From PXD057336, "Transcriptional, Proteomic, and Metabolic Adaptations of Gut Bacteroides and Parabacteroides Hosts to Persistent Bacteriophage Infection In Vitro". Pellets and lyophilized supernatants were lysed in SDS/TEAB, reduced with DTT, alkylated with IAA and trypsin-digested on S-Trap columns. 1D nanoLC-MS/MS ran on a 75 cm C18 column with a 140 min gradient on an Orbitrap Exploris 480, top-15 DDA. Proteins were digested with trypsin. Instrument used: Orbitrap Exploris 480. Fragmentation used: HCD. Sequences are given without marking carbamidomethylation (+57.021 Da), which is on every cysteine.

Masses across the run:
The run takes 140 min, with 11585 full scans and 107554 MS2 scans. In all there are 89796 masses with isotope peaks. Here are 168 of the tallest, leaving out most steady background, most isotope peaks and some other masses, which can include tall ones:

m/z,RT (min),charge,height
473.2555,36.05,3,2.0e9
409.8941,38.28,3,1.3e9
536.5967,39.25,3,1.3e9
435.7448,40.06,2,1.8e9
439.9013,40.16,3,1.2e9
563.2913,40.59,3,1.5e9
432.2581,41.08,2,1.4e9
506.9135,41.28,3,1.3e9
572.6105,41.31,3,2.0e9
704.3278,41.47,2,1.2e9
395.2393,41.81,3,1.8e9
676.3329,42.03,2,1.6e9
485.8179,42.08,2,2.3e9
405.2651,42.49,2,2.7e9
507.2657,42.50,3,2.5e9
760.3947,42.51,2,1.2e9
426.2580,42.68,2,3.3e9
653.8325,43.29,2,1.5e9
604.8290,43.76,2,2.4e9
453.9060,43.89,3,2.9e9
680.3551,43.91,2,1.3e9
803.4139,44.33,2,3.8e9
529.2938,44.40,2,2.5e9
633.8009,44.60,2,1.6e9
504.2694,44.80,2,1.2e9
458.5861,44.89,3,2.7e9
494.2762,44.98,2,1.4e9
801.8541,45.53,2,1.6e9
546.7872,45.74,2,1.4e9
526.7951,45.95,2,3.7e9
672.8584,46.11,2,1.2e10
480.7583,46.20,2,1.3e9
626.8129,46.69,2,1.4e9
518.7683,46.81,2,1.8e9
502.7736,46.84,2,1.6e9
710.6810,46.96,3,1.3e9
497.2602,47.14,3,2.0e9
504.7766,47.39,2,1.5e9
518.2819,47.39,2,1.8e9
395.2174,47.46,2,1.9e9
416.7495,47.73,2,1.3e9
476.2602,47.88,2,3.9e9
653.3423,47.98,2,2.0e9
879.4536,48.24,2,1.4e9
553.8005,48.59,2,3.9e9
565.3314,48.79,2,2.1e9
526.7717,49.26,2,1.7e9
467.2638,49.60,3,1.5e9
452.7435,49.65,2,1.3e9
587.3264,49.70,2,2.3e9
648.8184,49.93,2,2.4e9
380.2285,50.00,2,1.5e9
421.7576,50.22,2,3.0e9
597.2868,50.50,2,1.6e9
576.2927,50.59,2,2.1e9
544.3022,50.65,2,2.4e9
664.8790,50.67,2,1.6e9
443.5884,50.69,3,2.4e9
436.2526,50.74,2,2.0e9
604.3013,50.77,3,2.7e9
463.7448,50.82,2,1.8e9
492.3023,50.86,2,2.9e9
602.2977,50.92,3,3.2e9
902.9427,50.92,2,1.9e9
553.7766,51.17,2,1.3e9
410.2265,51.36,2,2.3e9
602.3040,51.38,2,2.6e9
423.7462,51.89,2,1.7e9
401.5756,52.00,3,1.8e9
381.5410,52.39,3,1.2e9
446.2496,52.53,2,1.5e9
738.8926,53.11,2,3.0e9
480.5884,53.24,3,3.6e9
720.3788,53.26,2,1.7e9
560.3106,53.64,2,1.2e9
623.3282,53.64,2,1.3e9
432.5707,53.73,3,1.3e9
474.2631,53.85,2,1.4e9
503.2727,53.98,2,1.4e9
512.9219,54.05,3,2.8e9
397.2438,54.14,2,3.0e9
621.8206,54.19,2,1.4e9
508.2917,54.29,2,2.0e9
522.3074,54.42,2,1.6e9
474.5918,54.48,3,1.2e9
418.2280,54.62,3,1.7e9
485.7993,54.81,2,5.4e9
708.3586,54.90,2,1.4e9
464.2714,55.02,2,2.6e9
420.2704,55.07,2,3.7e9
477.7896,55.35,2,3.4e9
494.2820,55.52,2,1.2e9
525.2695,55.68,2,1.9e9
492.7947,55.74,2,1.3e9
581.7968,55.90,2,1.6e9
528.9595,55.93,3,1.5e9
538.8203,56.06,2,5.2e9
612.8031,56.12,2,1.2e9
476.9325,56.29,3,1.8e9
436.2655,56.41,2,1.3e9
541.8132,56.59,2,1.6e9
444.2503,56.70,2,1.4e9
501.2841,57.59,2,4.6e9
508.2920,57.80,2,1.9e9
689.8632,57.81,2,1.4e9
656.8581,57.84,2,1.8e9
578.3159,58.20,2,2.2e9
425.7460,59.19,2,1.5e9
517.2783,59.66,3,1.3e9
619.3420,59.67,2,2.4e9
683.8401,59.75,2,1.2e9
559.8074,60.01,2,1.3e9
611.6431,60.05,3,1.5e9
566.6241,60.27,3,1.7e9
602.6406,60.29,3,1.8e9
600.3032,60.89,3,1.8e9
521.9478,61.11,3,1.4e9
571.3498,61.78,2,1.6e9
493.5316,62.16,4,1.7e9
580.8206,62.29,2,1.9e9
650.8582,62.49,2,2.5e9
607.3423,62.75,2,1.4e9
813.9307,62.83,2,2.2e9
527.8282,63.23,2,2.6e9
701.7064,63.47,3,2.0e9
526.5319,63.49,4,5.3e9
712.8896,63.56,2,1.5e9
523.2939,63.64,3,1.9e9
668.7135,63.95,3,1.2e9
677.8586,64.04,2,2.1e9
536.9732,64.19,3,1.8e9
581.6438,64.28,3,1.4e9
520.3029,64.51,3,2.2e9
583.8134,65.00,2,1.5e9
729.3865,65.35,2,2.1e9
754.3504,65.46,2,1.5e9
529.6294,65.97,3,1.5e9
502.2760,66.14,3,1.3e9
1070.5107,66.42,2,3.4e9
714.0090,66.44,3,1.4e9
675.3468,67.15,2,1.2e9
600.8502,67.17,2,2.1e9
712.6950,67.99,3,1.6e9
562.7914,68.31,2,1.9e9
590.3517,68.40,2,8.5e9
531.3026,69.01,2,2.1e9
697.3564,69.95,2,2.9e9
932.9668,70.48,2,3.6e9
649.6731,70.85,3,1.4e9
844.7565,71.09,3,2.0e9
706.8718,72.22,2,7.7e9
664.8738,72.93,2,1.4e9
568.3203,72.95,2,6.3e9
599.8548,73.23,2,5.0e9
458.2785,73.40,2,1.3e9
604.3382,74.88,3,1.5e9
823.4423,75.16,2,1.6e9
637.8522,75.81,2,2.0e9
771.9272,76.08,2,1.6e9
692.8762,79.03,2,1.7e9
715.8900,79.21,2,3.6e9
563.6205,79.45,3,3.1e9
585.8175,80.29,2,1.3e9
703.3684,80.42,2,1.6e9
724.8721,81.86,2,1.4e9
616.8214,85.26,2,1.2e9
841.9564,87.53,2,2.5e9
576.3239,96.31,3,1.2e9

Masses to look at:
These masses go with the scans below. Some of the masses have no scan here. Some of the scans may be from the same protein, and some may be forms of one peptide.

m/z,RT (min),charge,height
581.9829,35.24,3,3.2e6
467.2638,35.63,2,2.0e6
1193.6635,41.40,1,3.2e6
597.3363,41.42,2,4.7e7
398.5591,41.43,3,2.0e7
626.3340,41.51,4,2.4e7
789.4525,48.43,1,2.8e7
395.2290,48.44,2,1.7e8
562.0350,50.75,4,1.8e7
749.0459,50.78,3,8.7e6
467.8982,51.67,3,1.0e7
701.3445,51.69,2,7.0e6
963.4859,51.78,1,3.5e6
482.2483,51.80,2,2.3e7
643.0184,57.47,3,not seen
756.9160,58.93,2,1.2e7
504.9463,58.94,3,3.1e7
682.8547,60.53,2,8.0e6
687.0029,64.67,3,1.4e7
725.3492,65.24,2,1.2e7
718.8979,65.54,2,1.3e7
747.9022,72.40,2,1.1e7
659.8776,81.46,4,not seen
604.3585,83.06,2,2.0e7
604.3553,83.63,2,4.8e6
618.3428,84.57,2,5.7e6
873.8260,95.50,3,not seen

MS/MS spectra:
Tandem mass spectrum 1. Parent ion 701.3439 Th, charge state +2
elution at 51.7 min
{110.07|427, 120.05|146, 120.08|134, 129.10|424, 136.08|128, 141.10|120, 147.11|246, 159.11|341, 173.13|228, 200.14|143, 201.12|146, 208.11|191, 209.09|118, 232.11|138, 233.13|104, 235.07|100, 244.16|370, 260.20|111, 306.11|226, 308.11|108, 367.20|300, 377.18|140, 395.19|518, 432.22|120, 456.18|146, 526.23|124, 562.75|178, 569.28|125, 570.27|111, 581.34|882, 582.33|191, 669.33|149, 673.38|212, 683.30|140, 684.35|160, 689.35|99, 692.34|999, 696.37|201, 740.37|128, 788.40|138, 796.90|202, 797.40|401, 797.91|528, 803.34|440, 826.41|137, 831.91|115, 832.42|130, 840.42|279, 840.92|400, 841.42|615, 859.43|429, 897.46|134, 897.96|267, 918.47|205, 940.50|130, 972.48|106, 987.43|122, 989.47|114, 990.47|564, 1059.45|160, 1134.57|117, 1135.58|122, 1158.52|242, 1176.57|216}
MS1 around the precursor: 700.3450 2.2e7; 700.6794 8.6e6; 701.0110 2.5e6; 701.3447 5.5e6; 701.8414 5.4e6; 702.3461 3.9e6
Match: QPSVMYDPSHLK
Assignment confidence: confident, 99%
Annotated peaks:
y1 147.11
y2 260.20
y5 581.34
y6 696.37
y7 859.43
y8 990.47
y10 1176.57
y1-H2O 129.10
y7-H2O 841.42
b2-H2O 208.11
b2-NH3 209.09
b4-NH3 395.19
b5-NH3 526.23
b7-H2O 803.34
b9-H2O 987.43
b10-H2O(2+) 562.75
precursor-H2O(2+) 692.34
Imm-H 110.07
Imm-Y 136.08

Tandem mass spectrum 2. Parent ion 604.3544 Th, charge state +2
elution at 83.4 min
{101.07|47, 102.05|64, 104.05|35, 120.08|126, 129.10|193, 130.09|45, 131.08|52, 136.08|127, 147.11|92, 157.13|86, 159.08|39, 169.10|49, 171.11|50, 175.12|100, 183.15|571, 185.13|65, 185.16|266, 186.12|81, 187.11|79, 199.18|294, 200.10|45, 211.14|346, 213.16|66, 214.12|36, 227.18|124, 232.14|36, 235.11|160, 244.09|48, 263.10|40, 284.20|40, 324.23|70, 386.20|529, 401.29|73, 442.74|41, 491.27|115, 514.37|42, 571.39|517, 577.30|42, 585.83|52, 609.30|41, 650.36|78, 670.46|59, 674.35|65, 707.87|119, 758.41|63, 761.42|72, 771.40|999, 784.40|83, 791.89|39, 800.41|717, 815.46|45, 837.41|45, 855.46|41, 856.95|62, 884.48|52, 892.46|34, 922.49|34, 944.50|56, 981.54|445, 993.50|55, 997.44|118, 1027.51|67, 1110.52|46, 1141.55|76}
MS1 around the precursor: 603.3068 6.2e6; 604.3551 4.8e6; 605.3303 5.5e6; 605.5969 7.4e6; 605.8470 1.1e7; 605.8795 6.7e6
Match: LLPLPAELEGR
Assignment confidence: confident, 99%
Annotated peaks:
y1 175.12
y2 232.14
y6 674.35
y7 771.40
y7(2+) 386.20
y8 884.48
y8(2+) 442.74
y9 981.54
y9(2+) 491.27
b2 227.18
b3 324.23
a2 199.18
Imm-E 102.05
Another precursor seems to contribute: KLLDQGEAGDNVGLLLR (3+), giving y3 401.29, y4 514.37, y5 571.39, y6 670.46, b8 855.46, b10 1027.51, b11 1141.55

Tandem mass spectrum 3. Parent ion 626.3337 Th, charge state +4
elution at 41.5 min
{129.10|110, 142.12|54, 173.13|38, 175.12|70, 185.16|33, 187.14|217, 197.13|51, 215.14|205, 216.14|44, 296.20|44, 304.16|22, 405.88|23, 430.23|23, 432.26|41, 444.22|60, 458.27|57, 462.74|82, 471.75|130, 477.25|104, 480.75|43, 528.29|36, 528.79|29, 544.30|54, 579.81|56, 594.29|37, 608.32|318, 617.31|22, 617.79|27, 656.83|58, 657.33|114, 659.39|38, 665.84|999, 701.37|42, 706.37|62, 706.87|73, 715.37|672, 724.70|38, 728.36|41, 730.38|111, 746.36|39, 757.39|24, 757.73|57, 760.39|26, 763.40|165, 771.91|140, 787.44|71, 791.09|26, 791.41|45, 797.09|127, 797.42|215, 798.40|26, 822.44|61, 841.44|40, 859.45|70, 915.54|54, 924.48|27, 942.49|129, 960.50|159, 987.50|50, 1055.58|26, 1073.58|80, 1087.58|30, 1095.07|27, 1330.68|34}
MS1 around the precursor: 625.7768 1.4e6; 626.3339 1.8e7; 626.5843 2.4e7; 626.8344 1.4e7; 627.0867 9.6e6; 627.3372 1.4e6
Match: no confident match

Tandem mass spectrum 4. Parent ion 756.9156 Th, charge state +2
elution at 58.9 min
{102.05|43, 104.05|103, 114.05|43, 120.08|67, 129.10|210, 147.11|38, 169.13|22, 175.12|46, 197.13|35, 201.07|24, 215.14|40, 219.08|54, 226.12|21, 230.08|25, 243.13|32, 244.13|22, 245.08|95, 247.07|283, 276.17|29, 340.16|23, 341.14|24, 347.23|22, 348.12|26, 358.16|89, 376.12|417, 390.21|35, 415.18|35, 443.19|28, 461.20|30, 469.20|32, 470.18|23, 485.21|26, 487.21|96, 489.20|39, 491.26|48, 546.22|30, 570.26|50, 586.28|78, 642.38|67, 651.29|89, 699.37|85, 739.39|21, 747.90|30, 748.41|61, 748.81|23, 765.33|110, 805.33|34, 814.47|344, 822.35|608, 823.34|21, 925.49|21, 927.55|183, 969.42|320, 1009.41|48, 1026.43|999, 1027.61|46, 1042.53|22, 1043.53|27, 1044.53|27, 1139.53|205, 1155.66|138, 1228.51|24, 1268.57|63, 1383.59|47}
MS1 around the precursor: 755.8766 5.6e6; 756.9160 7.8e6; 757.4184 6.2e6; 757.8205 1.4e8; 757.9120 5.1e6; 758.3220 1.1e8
Match: NDKEVLPLQESLK
Assignment confidence: confident, 99%
Annotated peaks:
y1 147.11
y3 347.23
y7 814.47
y8 927.55
y10 1155.66
y11(2+) 642.38
b2 230.08
b4 487.21
b5 586.28
b6 699.37
y1-H2O 129.10
b3-NH3 341.14
precursor-NH3(2+) 748.41
Imm-E 102.05
Another precursor seems to contribute: MDELGFGNCTNTR (2+), giving y1 175.12, b2 247.07, y2 276.17, b3 376.12, y3 390.21, b4 489.20, y4 491.26, b5 546.22, y5 651.29, y6 765.33, y7 822.35, y8 969.42, y10 1139.53, y11 1268.57, y12 1383.59

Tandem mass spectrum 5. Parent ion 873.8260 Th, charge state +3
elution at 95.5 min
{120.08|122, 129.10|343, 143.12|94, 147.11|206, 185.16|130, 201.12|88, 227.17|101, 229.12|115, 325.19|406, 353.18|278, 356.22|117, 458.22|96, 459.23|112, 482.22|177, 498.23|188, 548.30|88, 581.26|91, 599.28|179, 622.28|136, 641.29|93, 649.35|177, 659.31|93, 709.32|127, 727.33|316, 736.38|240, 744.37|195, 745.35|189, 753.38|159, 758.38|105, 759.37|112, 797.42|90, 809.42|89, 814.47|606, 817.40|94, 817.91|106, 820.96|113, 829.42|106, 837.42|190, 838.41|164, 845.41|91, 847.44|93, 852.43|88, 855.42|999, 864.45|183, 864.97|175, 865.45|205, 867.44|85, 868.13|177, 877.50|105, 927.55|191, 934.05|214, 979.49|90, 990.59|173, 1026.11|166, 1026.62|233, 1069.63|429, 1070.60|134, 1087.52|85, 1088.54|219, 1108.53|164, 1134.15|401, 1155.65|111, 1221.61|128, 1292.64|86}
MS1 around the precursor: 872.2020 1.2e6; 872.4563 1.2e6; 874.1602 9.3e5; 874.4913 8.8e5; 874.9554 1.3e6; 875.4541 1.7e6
Relative to scan 4, this peptide measures about 1106.64 Da heavier. The peaks in common include scan 4's y1, y7, y8 and y10.
Match: [Gln->pyro-Glu]-QAAVESAILLKNDKEVLPLQESLK
Assignment confidence: confident, 99%
Annotated peaks:
y1 147.11
y7 814.47
y8 927.55
y9 1026.62
y10 1155.65
y14(2+) 820.96
y15(2+) 877.50
y16(2+) 934.05
y17(2+) 990.59
y18(2+) 1026.11
y19(2+) 1069.63
y20(2+) 1134.15
b4 353.18
b5 482.22
b8 753.38
b15(2+) 797.42
y1-H2O 129.10
b7-H2O 622.28
a4 325.19
precursor-NH3(3+) 868.13
internal LQES 458.22

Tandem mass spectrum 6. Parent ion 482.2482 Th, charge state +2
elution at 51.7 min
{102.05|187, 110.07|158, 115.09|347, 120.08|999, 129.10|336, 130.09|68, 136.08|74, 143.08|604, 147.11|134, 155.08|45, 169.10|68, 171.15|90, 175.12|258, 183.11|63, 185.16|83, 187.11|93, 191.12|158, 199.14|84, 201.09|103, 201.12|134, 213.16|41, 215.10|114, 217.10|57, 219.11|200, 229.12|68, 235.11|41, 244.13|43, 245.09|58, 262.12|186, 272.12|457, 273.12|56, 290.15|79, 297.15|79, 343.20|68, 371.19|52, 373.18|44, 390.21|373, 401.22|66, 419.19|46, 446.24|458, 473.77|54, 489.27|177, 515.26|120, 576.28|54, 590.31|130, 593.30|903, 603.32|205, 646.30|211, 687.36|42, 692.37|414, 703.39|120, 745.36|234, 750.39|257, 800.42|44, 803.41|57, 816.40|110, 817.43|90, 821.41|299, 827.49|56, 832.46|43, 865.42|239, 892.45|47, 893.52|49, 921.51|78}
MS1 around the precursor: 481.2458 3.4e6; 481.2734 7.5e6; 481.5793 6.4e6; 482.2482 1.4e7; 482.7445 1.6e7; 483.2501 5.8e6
Match: AAEVFGVDR
Assignment confidence: confident, 99%
Annotated peaks:
y1 175.12
y2 290.15
y4 446.24
y5 593.30
y5(2+) 297.15
y6 692.37
y7 821.41
y8 892.45
b2 143.08
b3 272.12
b4 371.19
y5-NH3 576.28
y7-H2O 803.41
a2 115.09
a3 244.13
internal VD-CO 187.11
internal AE 201.09
internal EV-CO 201.12
internal VD 215.10
internal EV 229.12
internal FGVD 419.19
Imm-E 102.05
Imm-F 120.08
Another precursor seems to contribute: FAVMNPER (2+), giving b2 219.11, y3 401.22, y4 515.26, y5 646.30, y6 745.36, y7 816.40

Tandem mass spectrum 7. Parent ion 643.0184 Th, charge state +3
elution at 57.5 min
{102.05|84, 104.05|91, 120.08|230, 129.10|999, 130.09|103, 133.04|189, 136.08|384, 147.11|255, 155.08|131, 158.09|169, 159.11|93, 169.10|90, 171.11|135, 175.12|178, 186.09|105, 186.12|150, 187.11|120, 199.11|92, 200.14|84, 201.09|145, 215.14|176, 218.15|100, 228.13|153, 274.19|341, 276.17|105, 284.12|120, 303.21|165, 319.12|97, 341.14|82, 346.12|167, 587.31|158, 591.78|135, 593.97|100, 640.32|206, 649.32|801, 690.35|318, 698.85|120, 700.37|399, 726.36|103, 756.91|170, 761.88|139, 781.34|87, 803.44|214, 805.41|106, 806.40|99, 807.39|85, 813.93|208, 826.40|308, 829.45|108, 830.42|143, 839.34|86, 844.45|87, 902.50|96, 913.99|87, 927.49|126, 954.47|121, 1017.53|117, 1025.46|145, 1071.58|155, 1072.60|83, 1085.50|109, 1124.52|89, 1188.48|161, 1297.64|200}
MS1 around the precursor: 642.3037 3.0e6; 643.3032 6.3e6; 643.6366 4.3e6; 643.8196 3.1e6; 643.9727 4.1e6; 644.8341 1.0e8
Match: VSLNLGSNAQINKPTDVR isolated at M+1
Assignment confidence: confident, 99%
Annotated peaks:
y1 175.12
y2 274.19
y5 587.31
y7 829.45
y13(2+) 700.37
y14(2+) 756.91
y15(2+) 813.93
y17(2+) 913.99
b2 187.11
y1-NH3 158.09
y15-NH3(2+) 805.41
b2-H2O 169.10
a2 159.11

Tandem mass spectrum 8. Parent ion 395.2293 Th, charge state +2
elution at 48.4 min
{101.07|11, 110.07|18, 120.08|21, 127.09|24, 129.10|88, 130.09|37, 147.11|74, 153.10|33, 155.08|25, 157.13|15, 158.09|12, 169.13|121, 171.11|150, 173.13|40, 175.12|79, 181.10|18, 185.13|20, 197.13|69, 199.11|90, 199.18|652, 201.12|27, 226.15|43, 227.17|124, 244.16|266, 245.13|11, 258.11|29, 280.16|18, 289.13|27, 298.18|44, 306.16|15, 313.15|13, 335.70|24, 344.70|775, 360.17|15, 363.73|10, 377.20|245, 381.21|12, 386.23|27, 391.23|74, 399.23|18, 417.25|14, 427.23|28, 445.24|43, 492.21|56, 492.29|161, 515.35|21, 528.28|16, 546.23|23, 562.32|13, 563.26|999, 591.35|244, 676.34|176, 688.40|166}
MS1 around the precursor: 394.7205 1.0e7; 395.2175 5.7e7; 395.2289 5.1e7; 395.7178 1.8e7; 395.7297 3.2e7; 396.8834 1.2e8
Match: TPVTFPK
Assignment confidence: confident, 99%
Annotated peaks:
y1 147.11
y2 244.16
y3 391.23
y5 591.35
y6 688.40
y6(2+) 344.70
b2 199.11
b3 298.18
b4 399.23
y1-H2O 129.10
y1-NH3 130.09
y2-H2O 226.15
y6-H2O(2+) 335.70
b2-H2O 181.10
b3-H2O 280.16
b4-H2O 381.21
b5-H2O 528.28
a2 171.11
internal PVTF 445.24
Imm-F 120.08

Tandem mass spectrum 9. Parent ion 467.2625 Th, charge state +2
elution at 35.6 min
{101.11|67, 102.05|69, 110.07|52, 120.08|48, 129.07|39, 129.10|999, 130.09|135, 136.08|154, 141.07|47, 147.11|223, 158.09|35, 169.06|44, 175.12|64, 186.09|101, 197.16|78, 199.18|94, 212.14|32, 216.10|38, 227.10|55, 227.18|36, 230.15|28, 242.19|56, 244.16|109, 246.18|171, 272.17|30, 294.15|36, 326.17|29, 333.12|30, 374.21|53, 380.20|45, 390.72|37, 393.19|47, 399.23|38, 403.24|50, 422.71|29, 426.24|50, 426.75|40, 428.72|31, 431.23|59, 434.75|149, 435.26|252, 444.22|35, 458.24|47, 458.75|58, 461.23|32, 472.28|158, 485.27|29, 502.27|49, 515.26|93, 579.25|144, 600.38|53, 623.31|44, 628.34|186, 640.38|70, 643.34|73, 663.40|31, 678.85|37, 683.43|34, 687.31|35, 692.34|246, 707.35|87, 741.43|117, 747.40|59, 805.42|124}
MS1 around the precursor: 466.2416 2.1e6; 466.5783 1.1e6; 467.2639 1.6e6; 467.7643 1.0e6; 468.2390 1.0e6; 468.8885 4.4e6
Match: unassigned

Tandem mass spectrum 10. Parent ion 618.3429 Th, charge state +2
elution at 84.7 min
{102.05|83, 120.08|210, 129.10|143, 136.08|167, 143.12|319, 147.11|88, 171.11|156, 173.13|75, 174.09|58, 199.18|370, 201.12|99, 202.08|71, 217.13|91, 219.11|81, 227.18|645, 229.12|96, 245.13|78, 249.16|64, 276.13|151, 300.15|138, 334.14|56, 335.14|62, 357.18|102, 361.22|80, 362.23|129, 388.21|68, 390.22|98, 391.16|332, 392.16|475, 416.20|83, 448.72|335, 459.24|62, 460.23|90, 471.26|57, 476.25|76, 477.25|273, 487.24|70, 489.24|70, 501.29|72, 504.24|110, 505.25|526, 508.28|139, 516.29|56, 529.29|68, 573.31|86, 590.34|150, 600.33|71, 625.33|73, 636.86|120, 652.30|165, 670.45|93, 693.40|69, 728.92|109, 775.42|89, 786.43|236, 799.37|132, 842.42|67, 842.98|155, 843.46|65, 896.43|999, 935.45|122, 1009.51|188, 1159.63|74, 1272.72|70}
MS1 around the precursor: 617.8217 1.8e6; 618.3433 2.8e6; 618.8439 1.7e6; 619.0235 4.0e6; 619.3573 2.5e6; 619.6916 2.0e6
Match: ILLPFYGEQR
Assignment confidence: confident, 99%
Annotated peaks:
y4 489.24
y5 652.30
y6 799.37
y7 896.43
y7(2+) 448.72
y8 1009.51
b2 227.18
a2 199.18
Imm-E 102.05
Imm-F 120.08
Imm-Y 136.08

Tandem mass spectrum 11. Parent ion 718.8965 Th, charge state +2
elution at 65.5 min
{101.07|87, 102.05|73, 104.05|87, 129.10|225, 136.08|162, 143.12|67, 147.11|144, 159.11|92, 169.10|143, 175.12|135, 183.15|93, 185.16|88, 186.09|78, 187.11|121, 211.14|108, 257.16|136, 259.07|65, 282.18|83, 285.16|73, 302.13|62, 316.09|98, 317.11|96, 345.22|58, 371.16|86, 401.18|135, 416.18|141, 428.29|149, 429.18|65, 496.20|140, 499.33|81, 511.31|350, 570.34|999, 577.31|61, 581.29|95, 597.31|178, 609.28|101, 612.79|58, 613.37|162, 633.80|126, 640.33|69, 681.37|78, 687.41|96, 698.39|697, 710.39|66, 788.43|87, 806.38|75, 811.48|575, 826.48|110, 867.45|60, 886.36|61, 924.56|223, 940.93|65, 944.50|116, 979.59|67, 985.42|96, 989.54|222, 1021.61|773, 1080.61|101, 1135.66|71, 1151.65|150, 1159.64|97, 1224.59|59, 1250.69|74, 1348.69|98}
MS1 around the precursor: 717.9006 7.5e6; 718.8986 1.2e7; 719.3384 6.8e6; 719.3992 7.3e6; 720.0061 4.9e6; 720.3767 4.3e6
Match: VSDNPLLQPQGIR
Assignment confidence: confident, 99%
Annotated peaks:
y1 175.12
y3 345.22
y5 570.34
y6 698.39
y7 811.48
y8 924.56
y9 1021.61
y9(2+) 511.31
y10 1135.66
y11 1250.69
b2 187.11
b3 302.13
b4 416.18
b8 867.45
y6-NH3 681.37
b2-H2O 169.10
b5-NH3 496.20
b6-NH3 609.28
a2 159.11
precursor-NH3(2+) 710.39
internal PL-CO 183.15
internal QG 186.09
internal PL 211.14
internal SDN 317.11
Imm-Q 101.07

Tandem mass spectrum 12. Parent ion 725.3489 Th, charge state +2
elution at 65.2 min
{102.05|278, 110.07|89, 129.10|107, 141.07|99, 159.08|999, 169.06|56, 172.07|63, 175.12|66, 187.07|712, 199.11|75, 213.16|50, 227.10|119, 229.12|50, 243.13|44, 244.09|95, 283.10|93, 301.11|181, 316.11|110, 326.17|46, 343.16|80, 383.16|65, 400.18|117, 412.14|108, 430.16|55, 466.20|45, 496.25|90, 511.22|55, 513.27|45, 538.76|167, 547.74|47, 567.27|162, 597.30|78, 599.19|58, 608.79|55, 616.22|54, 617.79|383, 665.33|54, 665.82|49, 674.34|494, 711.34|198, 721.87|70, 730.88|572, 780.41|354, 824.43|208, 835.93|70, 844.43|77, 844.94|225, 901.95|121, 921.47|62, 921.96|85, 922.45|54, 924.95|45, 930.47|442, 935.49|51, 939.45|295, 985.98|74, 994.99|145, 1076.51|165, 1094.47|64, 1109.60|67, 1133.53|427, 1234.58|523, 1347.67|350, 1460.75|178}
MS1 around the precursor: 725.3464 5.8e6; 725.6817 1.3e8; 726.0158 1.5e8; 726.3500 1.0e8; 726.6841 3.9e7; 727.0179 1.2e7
Match: not identified
Seems to contain ions of: DAEGNEVILTGHDINTSAYR (3+), giving y1 175.12, b2 187.07, b3 316.11, y5 597.30, b6 616.22, y6 711.34, y7 824.43, y8 939.45, y9 1076.51, y10 1133.53, y11 1234.58, y12 1347.67, y13 1460.75

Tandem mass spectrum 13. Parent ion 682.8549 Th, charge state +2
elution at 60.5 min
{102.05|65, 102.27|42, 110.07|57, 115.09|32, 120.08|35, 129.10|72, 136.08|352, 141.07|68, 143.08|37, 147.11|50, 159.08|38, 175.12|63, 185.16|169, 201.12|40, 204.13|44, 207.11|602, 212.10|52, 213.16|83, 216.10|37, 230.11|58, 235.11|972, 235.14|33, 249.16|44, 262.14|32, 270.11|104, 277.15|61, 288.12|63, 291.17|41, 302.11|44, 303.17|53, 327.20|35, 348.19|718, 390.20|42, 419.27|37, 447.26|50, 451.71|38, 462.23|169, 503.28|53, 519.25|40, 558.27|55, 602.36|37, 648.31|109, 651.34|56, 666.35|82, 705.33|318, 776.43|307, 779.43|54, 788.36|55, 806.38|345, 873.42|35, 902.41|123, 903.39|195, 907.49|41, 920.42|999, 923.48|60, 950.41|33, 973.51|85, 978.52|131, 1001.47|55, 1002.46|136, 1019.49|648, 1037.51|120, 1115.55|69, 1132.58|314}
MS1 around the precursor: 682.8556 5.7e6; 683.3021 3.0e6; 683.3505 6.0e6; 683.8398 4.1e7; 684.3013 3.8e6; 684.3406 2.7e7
Match: GTEVAQLYIQDK
Assignment confidence: probable, 90%
Annotated peaks:
y1 147.11
y2 262.14
y3 390.20
y4 503.28
y5 666.35
y6 779.43
y7 907.49
y8 978.52
b2 159.08
b3 288.12
y1-H2O 129.10
b2-H2O 141.07
b3-H2O 270.11
Imm-E 102.05
Imm-Y 136.08
Another precursor seems to contribute: AYLVNTGWNGSGK (2+), giving y2 204.13, b2 235.11, y3 291.17, b3 348.19, b4 447.26, y5 462.23, y6 648.31, y7 705.33, y8 806.38, y9 920.42, y10 1019.49, y11 1132.58

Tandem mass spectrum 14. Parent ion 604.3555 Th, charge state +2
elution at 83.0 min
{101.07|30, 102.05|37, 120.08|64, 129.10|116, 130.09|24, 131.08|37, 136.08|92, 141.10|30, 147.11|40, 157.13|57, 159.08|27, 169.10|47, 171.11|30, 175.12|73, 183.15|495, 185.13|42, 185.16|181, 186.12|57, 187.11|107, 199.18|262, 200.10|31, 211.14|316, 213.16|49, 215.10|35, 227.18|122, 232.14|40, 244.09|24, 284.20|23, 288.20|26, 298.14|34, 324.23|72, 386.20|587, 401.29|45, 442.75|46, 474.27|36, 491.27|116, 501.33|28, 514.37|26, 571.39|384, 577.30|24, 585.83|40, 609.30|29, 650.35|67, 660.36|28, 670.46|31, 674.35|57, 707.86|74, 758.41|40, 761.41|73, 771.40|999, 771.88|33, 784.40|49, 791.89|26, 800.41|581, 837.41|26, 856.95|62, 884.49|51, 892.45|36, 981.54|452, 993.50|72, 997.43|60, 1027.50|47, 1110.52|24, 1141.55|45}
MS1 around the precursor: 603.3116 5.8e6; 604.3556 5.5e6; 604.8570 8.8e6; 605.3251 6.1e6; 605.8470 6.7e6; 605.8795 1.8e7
Same precursor as scan 2 and at about the same time. Shared peaks include scan 2's y2, y6, y7, y7(2+), y8, y8(2+), y9 and y9(2+).
Match: LLPLPAELEGR
Assignment confidence: confident, 99%
Annotated peaks:
y1 175.12
y2 232.14
y4 474.27
y6 674.35
y7 771.40
y7(2+) 386.20
y8 884.49
y8(2+) 442.75
y9 981.54
y9(2+) 491.27
b2 227.18
b3 324.23
a2 199.18
internal PA-CO 141.10
internal PA 169.10
internal LP-CO 183.15
internal LP 211.14
internal PAE 298.14
Imm-E 102.05
Another precursor seems to contribute: KLLDQGEAGDNVGLLLR (3+), giving y2 288.20, y3 401.29, y4 514.37, y5 571.39, y6 670.46, b11 1141.55

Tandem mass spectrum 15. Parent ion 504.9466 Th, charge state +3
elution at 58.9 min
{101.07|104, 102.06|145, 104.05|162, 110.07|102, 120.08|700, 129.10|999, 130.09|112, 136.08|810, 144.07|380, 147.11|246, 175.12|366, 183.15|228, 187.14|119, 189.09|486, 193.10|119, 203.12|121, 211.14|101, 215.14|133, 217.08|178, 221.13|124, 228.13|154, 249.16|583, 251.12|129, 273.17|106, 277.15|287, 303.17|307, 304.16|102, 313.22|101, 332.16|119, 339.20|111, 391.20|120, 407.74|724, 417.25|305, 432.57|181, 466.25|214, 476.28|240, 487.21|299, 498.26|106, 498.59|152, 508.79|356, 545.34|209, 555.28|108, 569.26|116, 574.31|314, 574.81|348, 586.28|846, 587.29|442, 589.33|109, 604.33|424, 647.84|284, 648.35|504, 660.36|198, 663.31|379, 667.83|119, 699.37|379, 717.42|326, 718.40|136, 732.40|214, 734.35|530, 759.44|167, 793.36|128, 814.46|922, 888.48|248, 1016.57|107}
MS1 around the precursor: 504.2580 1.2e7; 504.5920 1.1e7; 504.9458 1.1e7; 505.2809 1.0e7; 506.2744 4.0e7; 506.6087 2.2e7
The same neutral mass as scan 4, at another charge and at about the same time. The peaks in common include scan 4's b4, b5, b6, y1 and y7.
Match: NDKEVLPLQESLK
Assignment confidence: confident, 99%
Annotated peaks:
y1 147.11
y5 604.33
y6 717.42
y7 814.46
y7(2+) 407.74
b4 487.21
b5 586.28
b6 699.37
y1-H2O 129.10
y1-NH3 130.09
internal PLQ 339.20
internal PLQES 555.28
Imm-Q 101.07
Imm-E 102.06
Another precursor seems to contribute: DTFMKEVDKLER (3+), giving y1 175.12, b2 217.08, y2 304.16, y3 417.25, y5 660.36, y6 759.44, y7 888.48, y8 1016.57

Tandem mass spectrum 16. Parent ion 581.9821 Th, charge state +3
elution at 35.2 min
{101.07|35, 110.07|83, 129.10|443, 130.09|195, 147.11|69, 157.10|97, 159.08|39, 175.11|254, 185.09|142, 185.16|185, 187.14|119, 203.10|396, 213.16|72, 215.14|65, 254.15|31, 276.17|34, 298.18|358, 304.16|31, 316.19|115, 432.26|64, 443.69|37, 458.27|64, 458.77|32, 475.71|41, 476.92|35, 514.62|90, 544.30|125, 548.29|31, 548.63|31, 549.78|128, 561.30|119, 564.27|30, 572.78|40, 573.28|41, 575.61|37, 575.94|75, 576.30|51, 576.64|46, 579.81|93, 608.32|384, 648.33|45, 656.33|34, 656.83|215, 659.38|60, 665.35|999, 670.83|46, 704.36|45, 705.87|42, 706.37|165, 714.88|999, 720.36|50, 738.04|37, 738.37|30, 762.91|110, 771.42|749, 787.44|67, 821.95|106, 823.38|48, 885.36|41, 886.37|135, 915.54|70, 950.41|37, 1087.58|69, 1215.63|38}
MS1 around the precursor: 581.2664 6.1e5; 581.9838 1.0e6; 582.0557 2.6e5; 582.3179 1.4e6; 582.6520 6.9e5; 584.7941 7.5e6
Match: no peptide assigned

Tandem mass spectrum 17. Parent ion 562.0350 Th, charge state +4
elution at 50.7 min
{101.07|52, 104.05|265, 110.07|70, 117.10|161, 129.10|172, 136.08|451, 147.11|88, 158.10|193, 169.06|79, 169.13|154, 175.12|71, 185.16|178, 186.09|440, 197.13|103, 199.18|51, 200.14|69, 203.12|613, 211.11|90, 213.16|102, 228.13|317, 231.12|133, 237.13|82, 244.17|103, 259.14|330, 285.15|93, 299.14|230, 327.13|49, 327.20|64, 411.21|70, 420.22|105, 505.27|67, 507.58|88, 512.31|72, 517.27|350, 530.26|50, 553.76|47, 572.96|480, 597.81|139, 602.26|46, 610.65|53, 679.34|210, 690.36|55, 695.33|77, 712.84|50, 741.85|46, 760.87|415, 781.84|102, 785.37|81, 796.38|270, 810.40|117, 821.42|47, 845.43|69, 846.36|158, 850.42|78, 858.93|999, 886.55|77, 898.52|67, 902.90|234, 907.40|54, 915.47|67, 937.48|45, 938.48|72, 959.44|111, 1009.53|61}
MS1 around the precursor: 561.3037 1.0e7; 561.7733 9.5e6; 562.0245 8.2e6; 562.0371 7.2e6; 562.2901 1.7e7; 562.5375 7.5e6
Match: MVGQIPVYYAHNNTGRPATR
Assignment confidence: probable, 90%
Annotated peaks:
y1 175.12
y11(2+) 597.81
y12(2+) 679.34
y13(2+) 760.87
y13(3+) 507.58
y14(2+) 810.40
y15(2+) 858.93
y15(3+) 572.96
y16(2+) 915.47
y16(3+) 610.65
b2 231.12
y2-NH3 259.14
y15-NH3(2+) 850.42
a2 203.12
internal PV-CO 169.13
internal GQ 186.09
internal PV 197.13
internal VGQ 285.15
internal YY-CO 299.14
internal YY 327.13
Imm-Q 101.07
Imm-M 104.05
Imm-H 110.07
Imm-Y 136.08
Another precursor seems to contribute: VQVILECTEHKDSGMPGTSR (4+), giving b2 228.13, b3 327.20, y4 420.22, y5 517.27, y9 907.40

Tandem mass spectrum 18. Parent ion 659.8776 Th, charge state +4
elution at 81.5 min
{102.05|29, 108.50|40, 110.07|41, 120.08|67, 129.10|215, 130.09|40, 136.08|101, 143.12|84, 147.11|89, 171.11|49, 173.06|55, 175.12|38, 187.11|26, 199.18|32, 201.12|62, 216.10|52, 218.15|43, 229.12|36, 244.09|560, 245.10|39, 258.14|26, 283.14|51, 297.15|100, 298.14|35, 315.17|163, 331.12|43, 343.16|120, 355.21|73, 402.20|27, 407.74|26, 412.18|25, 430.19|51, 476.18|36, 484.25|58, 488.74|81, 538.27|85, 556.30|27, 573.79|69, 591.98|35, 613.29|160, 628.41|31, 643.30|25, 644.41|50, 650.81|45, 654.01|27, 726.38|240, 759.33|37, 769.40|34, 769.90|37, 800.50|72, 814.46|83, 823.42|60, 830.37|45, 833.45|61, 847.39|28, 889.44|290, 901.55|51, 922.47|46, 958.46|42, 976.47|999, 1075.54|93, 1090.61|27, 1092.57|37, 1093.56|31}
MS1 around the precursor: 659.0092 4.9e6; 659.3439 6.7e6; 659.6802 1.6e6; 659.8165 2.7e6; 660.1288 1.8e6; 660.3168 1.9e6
Compared with scan 15, the neutral mass is about 1123.66 Da heavier. Recurring here: scan 15's y1, y7 and y7(2+).
Match: QAAVESAILLKNDKEVLPLQESLK
Assignment confidence: possible, 60%
Annotated peaks:
y1 147.11
y7 814.46
y7(2+) 407.74
y1-H2O 129.10
y1-NH3 130.09
Imm-E 102.05

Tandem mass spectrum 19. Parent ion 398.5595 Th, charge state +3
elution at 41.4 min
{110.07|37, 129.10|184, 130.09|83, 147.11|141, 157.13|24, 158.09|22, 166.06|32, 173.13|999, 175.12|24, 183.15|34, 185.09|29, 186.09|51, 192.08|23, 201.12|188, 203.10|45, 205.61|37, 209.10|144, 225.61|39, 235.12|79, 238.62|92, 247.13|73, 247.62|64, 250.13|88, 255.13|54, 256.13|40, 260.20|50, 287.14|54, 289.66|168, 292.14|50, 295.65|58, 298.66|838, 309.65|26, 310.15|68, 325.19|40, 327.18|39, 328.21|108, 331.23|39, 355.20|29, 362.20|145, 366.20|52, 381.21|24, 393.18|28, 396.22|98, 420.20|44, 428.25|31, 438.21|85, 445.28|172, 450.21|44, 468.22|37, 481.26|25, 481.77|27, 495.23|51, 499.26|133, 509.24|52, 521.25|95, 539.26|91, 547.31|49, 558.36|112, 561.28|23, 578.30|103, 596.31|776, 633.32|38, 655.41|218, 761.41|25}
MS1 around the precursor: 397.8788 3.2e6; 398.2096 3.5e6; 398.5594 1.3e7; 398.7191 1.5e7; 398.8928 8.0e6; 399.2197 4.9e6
Match: AHTQTPLNAIK
Assignment confidence: confident, 99%
Annotated peaks:
y1 147.11
y2 260.20
y3 331.23
y4 445.28
y5 558.36
y6 655.41
y6(2+) 328.21
b2 209.10
b3 310.15
b4 438.21
b5 539.26
y1-H2O 129.10
y1-NH3 130.09
y4-NH3 428.25
b3-H2O 292.14
b4-H2O 420.20
b5-H2O 521.25
b6-H2O(2+) 309.65
internal PLN 325.19
internal PLNA 396.22
internal HTQT 468.22
Imm-H 110.07

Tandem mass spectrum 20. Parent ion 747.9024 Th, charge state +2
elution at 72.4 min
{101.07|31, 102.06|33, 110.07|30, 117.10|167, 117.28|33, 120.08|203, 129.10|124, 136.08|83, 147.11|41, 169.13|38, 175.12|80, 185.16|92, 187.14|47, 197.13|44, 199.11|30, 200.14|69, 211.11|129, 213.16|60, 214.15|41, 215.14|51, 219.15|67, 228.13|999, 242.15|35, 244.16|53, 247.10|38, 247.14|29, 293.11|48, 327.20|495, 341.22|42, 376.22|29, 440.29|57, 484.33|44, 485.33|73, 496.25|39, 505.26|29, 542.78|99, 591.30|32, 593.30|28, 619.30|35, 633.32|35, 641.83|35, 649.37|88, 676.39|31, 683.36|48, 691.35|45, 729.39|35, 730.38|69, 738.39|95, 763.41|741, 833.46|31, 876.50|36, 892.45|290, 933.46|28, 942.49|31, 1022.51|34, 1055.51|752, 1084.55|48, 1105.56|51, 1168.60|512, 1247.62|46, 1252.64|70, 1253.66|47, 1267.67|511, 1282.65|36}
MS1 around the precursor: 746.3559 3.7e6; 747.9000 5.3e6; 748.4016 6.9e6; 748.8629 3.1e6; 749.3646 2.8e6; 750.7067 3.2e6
Match: VQVIYEPGLAYSR
Assignment confidence: confident, 99%
Annotated peaks:
y1 175.12
y4 496.25
y7 763.41
y8 892.45
y9 1055.51
y10 1168.60
y11 1267.67
b2 228.13
b3 327.20
b4 440.29
b2-NH3 211.11
a2 200.14
internal VI-CO 185.16
internal VI 213.16
internal GLA 242.15
internal YE 293.11
internal QVI 341.22
internal VIY 376.22
internal VIYE 505.26
Imm-Q 101.07
Imm-E 102.06
Imm-Y 136.08

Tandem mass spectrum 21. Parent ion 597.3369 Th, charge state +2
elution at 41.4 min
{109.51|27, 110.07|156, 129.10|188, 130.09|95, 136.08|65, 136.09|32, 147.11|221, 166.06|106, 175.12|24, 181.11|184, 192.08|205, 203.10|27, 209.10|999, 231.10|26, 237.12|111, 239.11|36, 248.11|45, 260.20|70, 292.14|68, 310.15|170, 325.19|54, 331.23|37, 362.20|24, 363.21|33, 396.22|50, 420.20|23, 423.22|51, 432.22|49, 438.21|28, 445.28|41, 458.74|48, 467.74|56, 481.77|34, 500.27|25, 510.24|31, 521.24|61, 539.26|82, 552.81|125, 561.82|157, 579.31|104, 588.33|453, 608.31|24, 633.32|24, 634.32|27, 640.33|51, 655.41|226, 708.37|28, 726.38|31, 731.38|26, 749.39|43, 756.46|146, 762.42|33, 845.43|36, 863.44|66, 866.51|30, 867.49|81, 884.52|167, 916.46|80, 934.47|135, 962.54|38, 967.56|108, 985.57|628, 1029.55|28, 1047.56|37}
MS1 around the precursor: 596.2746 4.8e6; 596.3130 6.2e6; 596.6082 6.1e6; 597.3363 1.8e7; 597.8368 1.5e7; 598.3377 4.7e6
Same neutral mass as scan 19, in a different charge state and at about the same time. The peaks in common include scan 19's b3, b4, b5, y1, y2, y3, y4 and y6.
Match: AHTQTPLNAIK
Assignment confidence: confident, 99%
Annotated peaks:
y1 147.11
y2 260.20
y3 331.23
y4 445.28
y6 655.41
y7 756.46
y8 884.52
y9 985.57
y10(2+) 561.82
b2 209.10
b3 310.15
b4 438.21
b5 539.26
b7 749.39
b8 863.44
b8(2+) 432.22
b9 934.47
b9(2+) 467.74
b10 1047.56
y1-H2O 129.10
y1-NH3 130.09
y8-H2O 866.51
y8-NH3 867.49
y9-H2O 967.56
y10-H2O(2+) 552.81
b3-H2O 292.14
b4-H2O 420.20
b5-H2O 521.24
b7-H2O 731.38
b8-H2O 845.43
b8-H2O(2+) 423.22
b9-H2O 916.46
b9-H2O(2+) 458.74
b10-H2O 1029.55
a2 181.11
precursor-H2O(2+) 588.33
internal HT 239.11
internal PLN 325.19
internal PLNA 396.22
Imm-H 110.07

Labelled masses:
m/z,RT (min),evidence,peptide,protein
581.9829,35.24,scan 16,unassigned,-
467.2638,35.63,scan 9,unassigned,-
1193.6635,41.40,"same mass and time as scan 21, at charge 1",AHTQTPLNAIK,beta-glucosidase (A0A6N2WM23)
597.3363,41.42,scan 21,AHTQTPLNAIK,beta-glucosidase (A0A6N2WM23)
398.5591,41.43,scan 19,AHTQTPLNAIK,beta-glucosidase (A0A6N2WM23)
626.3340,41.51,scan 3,unassigned,-
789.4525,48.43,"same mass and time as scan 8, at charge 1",TPVTFPK,beta-glucosidase (A0A6N2WM23)
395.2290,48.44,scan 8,TPVTFPK,beta-glucosidase (A0A6N2WM23)
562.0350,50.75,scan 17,MVGQIPVYYAHNNTGRPATR,beta-glucosidase (A0A6N2WM23)
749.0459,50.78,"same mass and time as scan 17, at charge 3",MVGQIPVYYAHNNTGRPATR,beta-glucosidase (A0A6N2WM23)
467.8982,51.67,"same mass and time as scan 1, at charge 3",QPSVMYDPSHLK,beta-glucosidase (A0A6N2WM23)
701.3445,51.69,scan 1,QPSVMYDPSHLK,beta-glucosidase (A0A6N2WM23)
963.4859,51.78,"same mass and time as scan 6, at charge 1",AAEVFGVDR,Aminotransferase (A0AB37MHN9)
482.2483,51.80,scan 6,AAEVFGVDR,Aminotransferase (A0AB37MHN9)
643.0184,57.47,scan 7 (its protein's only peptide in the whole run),VSLNLGSNAQINKPTDVR isolated at M+1,Glycoside hydrolase family 95 protein (A0A415N8R1) (rests on one peptide)
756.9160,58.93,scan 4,NDKEVLPLQESLK,beta-glucosidase (A0A6N2WM23)
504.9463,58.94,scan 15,NDKEVLPLQESLK,beta-glucosidase (A0A6N2WM23)
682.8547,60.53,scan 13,GTEVAQLYIQDK,beta-glucosidase (A0A6N2WM23)
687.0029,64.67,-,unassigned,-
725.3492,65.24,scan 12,unassigned,-
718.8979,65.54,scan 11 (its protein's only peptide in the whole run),VSDNPLLQPQGIR,Glycoside hydrolase family 95 protein (A0A415N8R1) (rests on one peptide)
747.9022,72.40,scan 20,VQVIYEPGLAYSR,beta-glucosidase (A0A6N2WM23)
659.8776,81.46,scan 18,QAAVESAILLKNDKEVLPLQESLK (uncertain),"beta-glucosidase (A0A6N2WM23), if the peptide is right"
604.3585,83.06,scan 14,LLPLPAELEGR,Aminotransferase (A0AB37MHN9)
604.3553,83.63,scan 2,LLPLPAELEGR,Aminotransferase (A0AB37MHN9)
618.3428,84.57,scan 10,ILLPFYGEQR,Aminotransferase (A0AB37MHN9)
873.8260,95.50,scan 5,[Gln->pyro-Glu]-QAAVESAILLKNDKEVLPLQESLK,beta-glucosidase (A0A6N2WM23)

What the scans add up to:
- Scans 1, 4, 5, 8, 13, 15, 17, 19, 20 and 21: 8 peptides of beta-glucosidase (bglX_4, A0A6N2WM23, Bacteroides intestinalis). These scans cover residues 363-374, 378-401, 427-437, 444-456, 566-592 and 667-678 of its 750 residues. Scan 18 may belong here too.
- Scans 2, 6, 10 and 14: 3 peptides of Aminotransferase (DWZ32_02940, A0AB37MHN9, Bacteroides intestinalis). These scans cover residues 20-29, 86-94 and 183-193 of its 250 residues.
- Scans 7 and 11: 2 peptides of Glycoside hydrolase family 95 protein (DWZ95_11465, A0A415N8R1, Bacteroides intestinalis). These scans cover residues 310-327 and 777-789 of its 830 residues.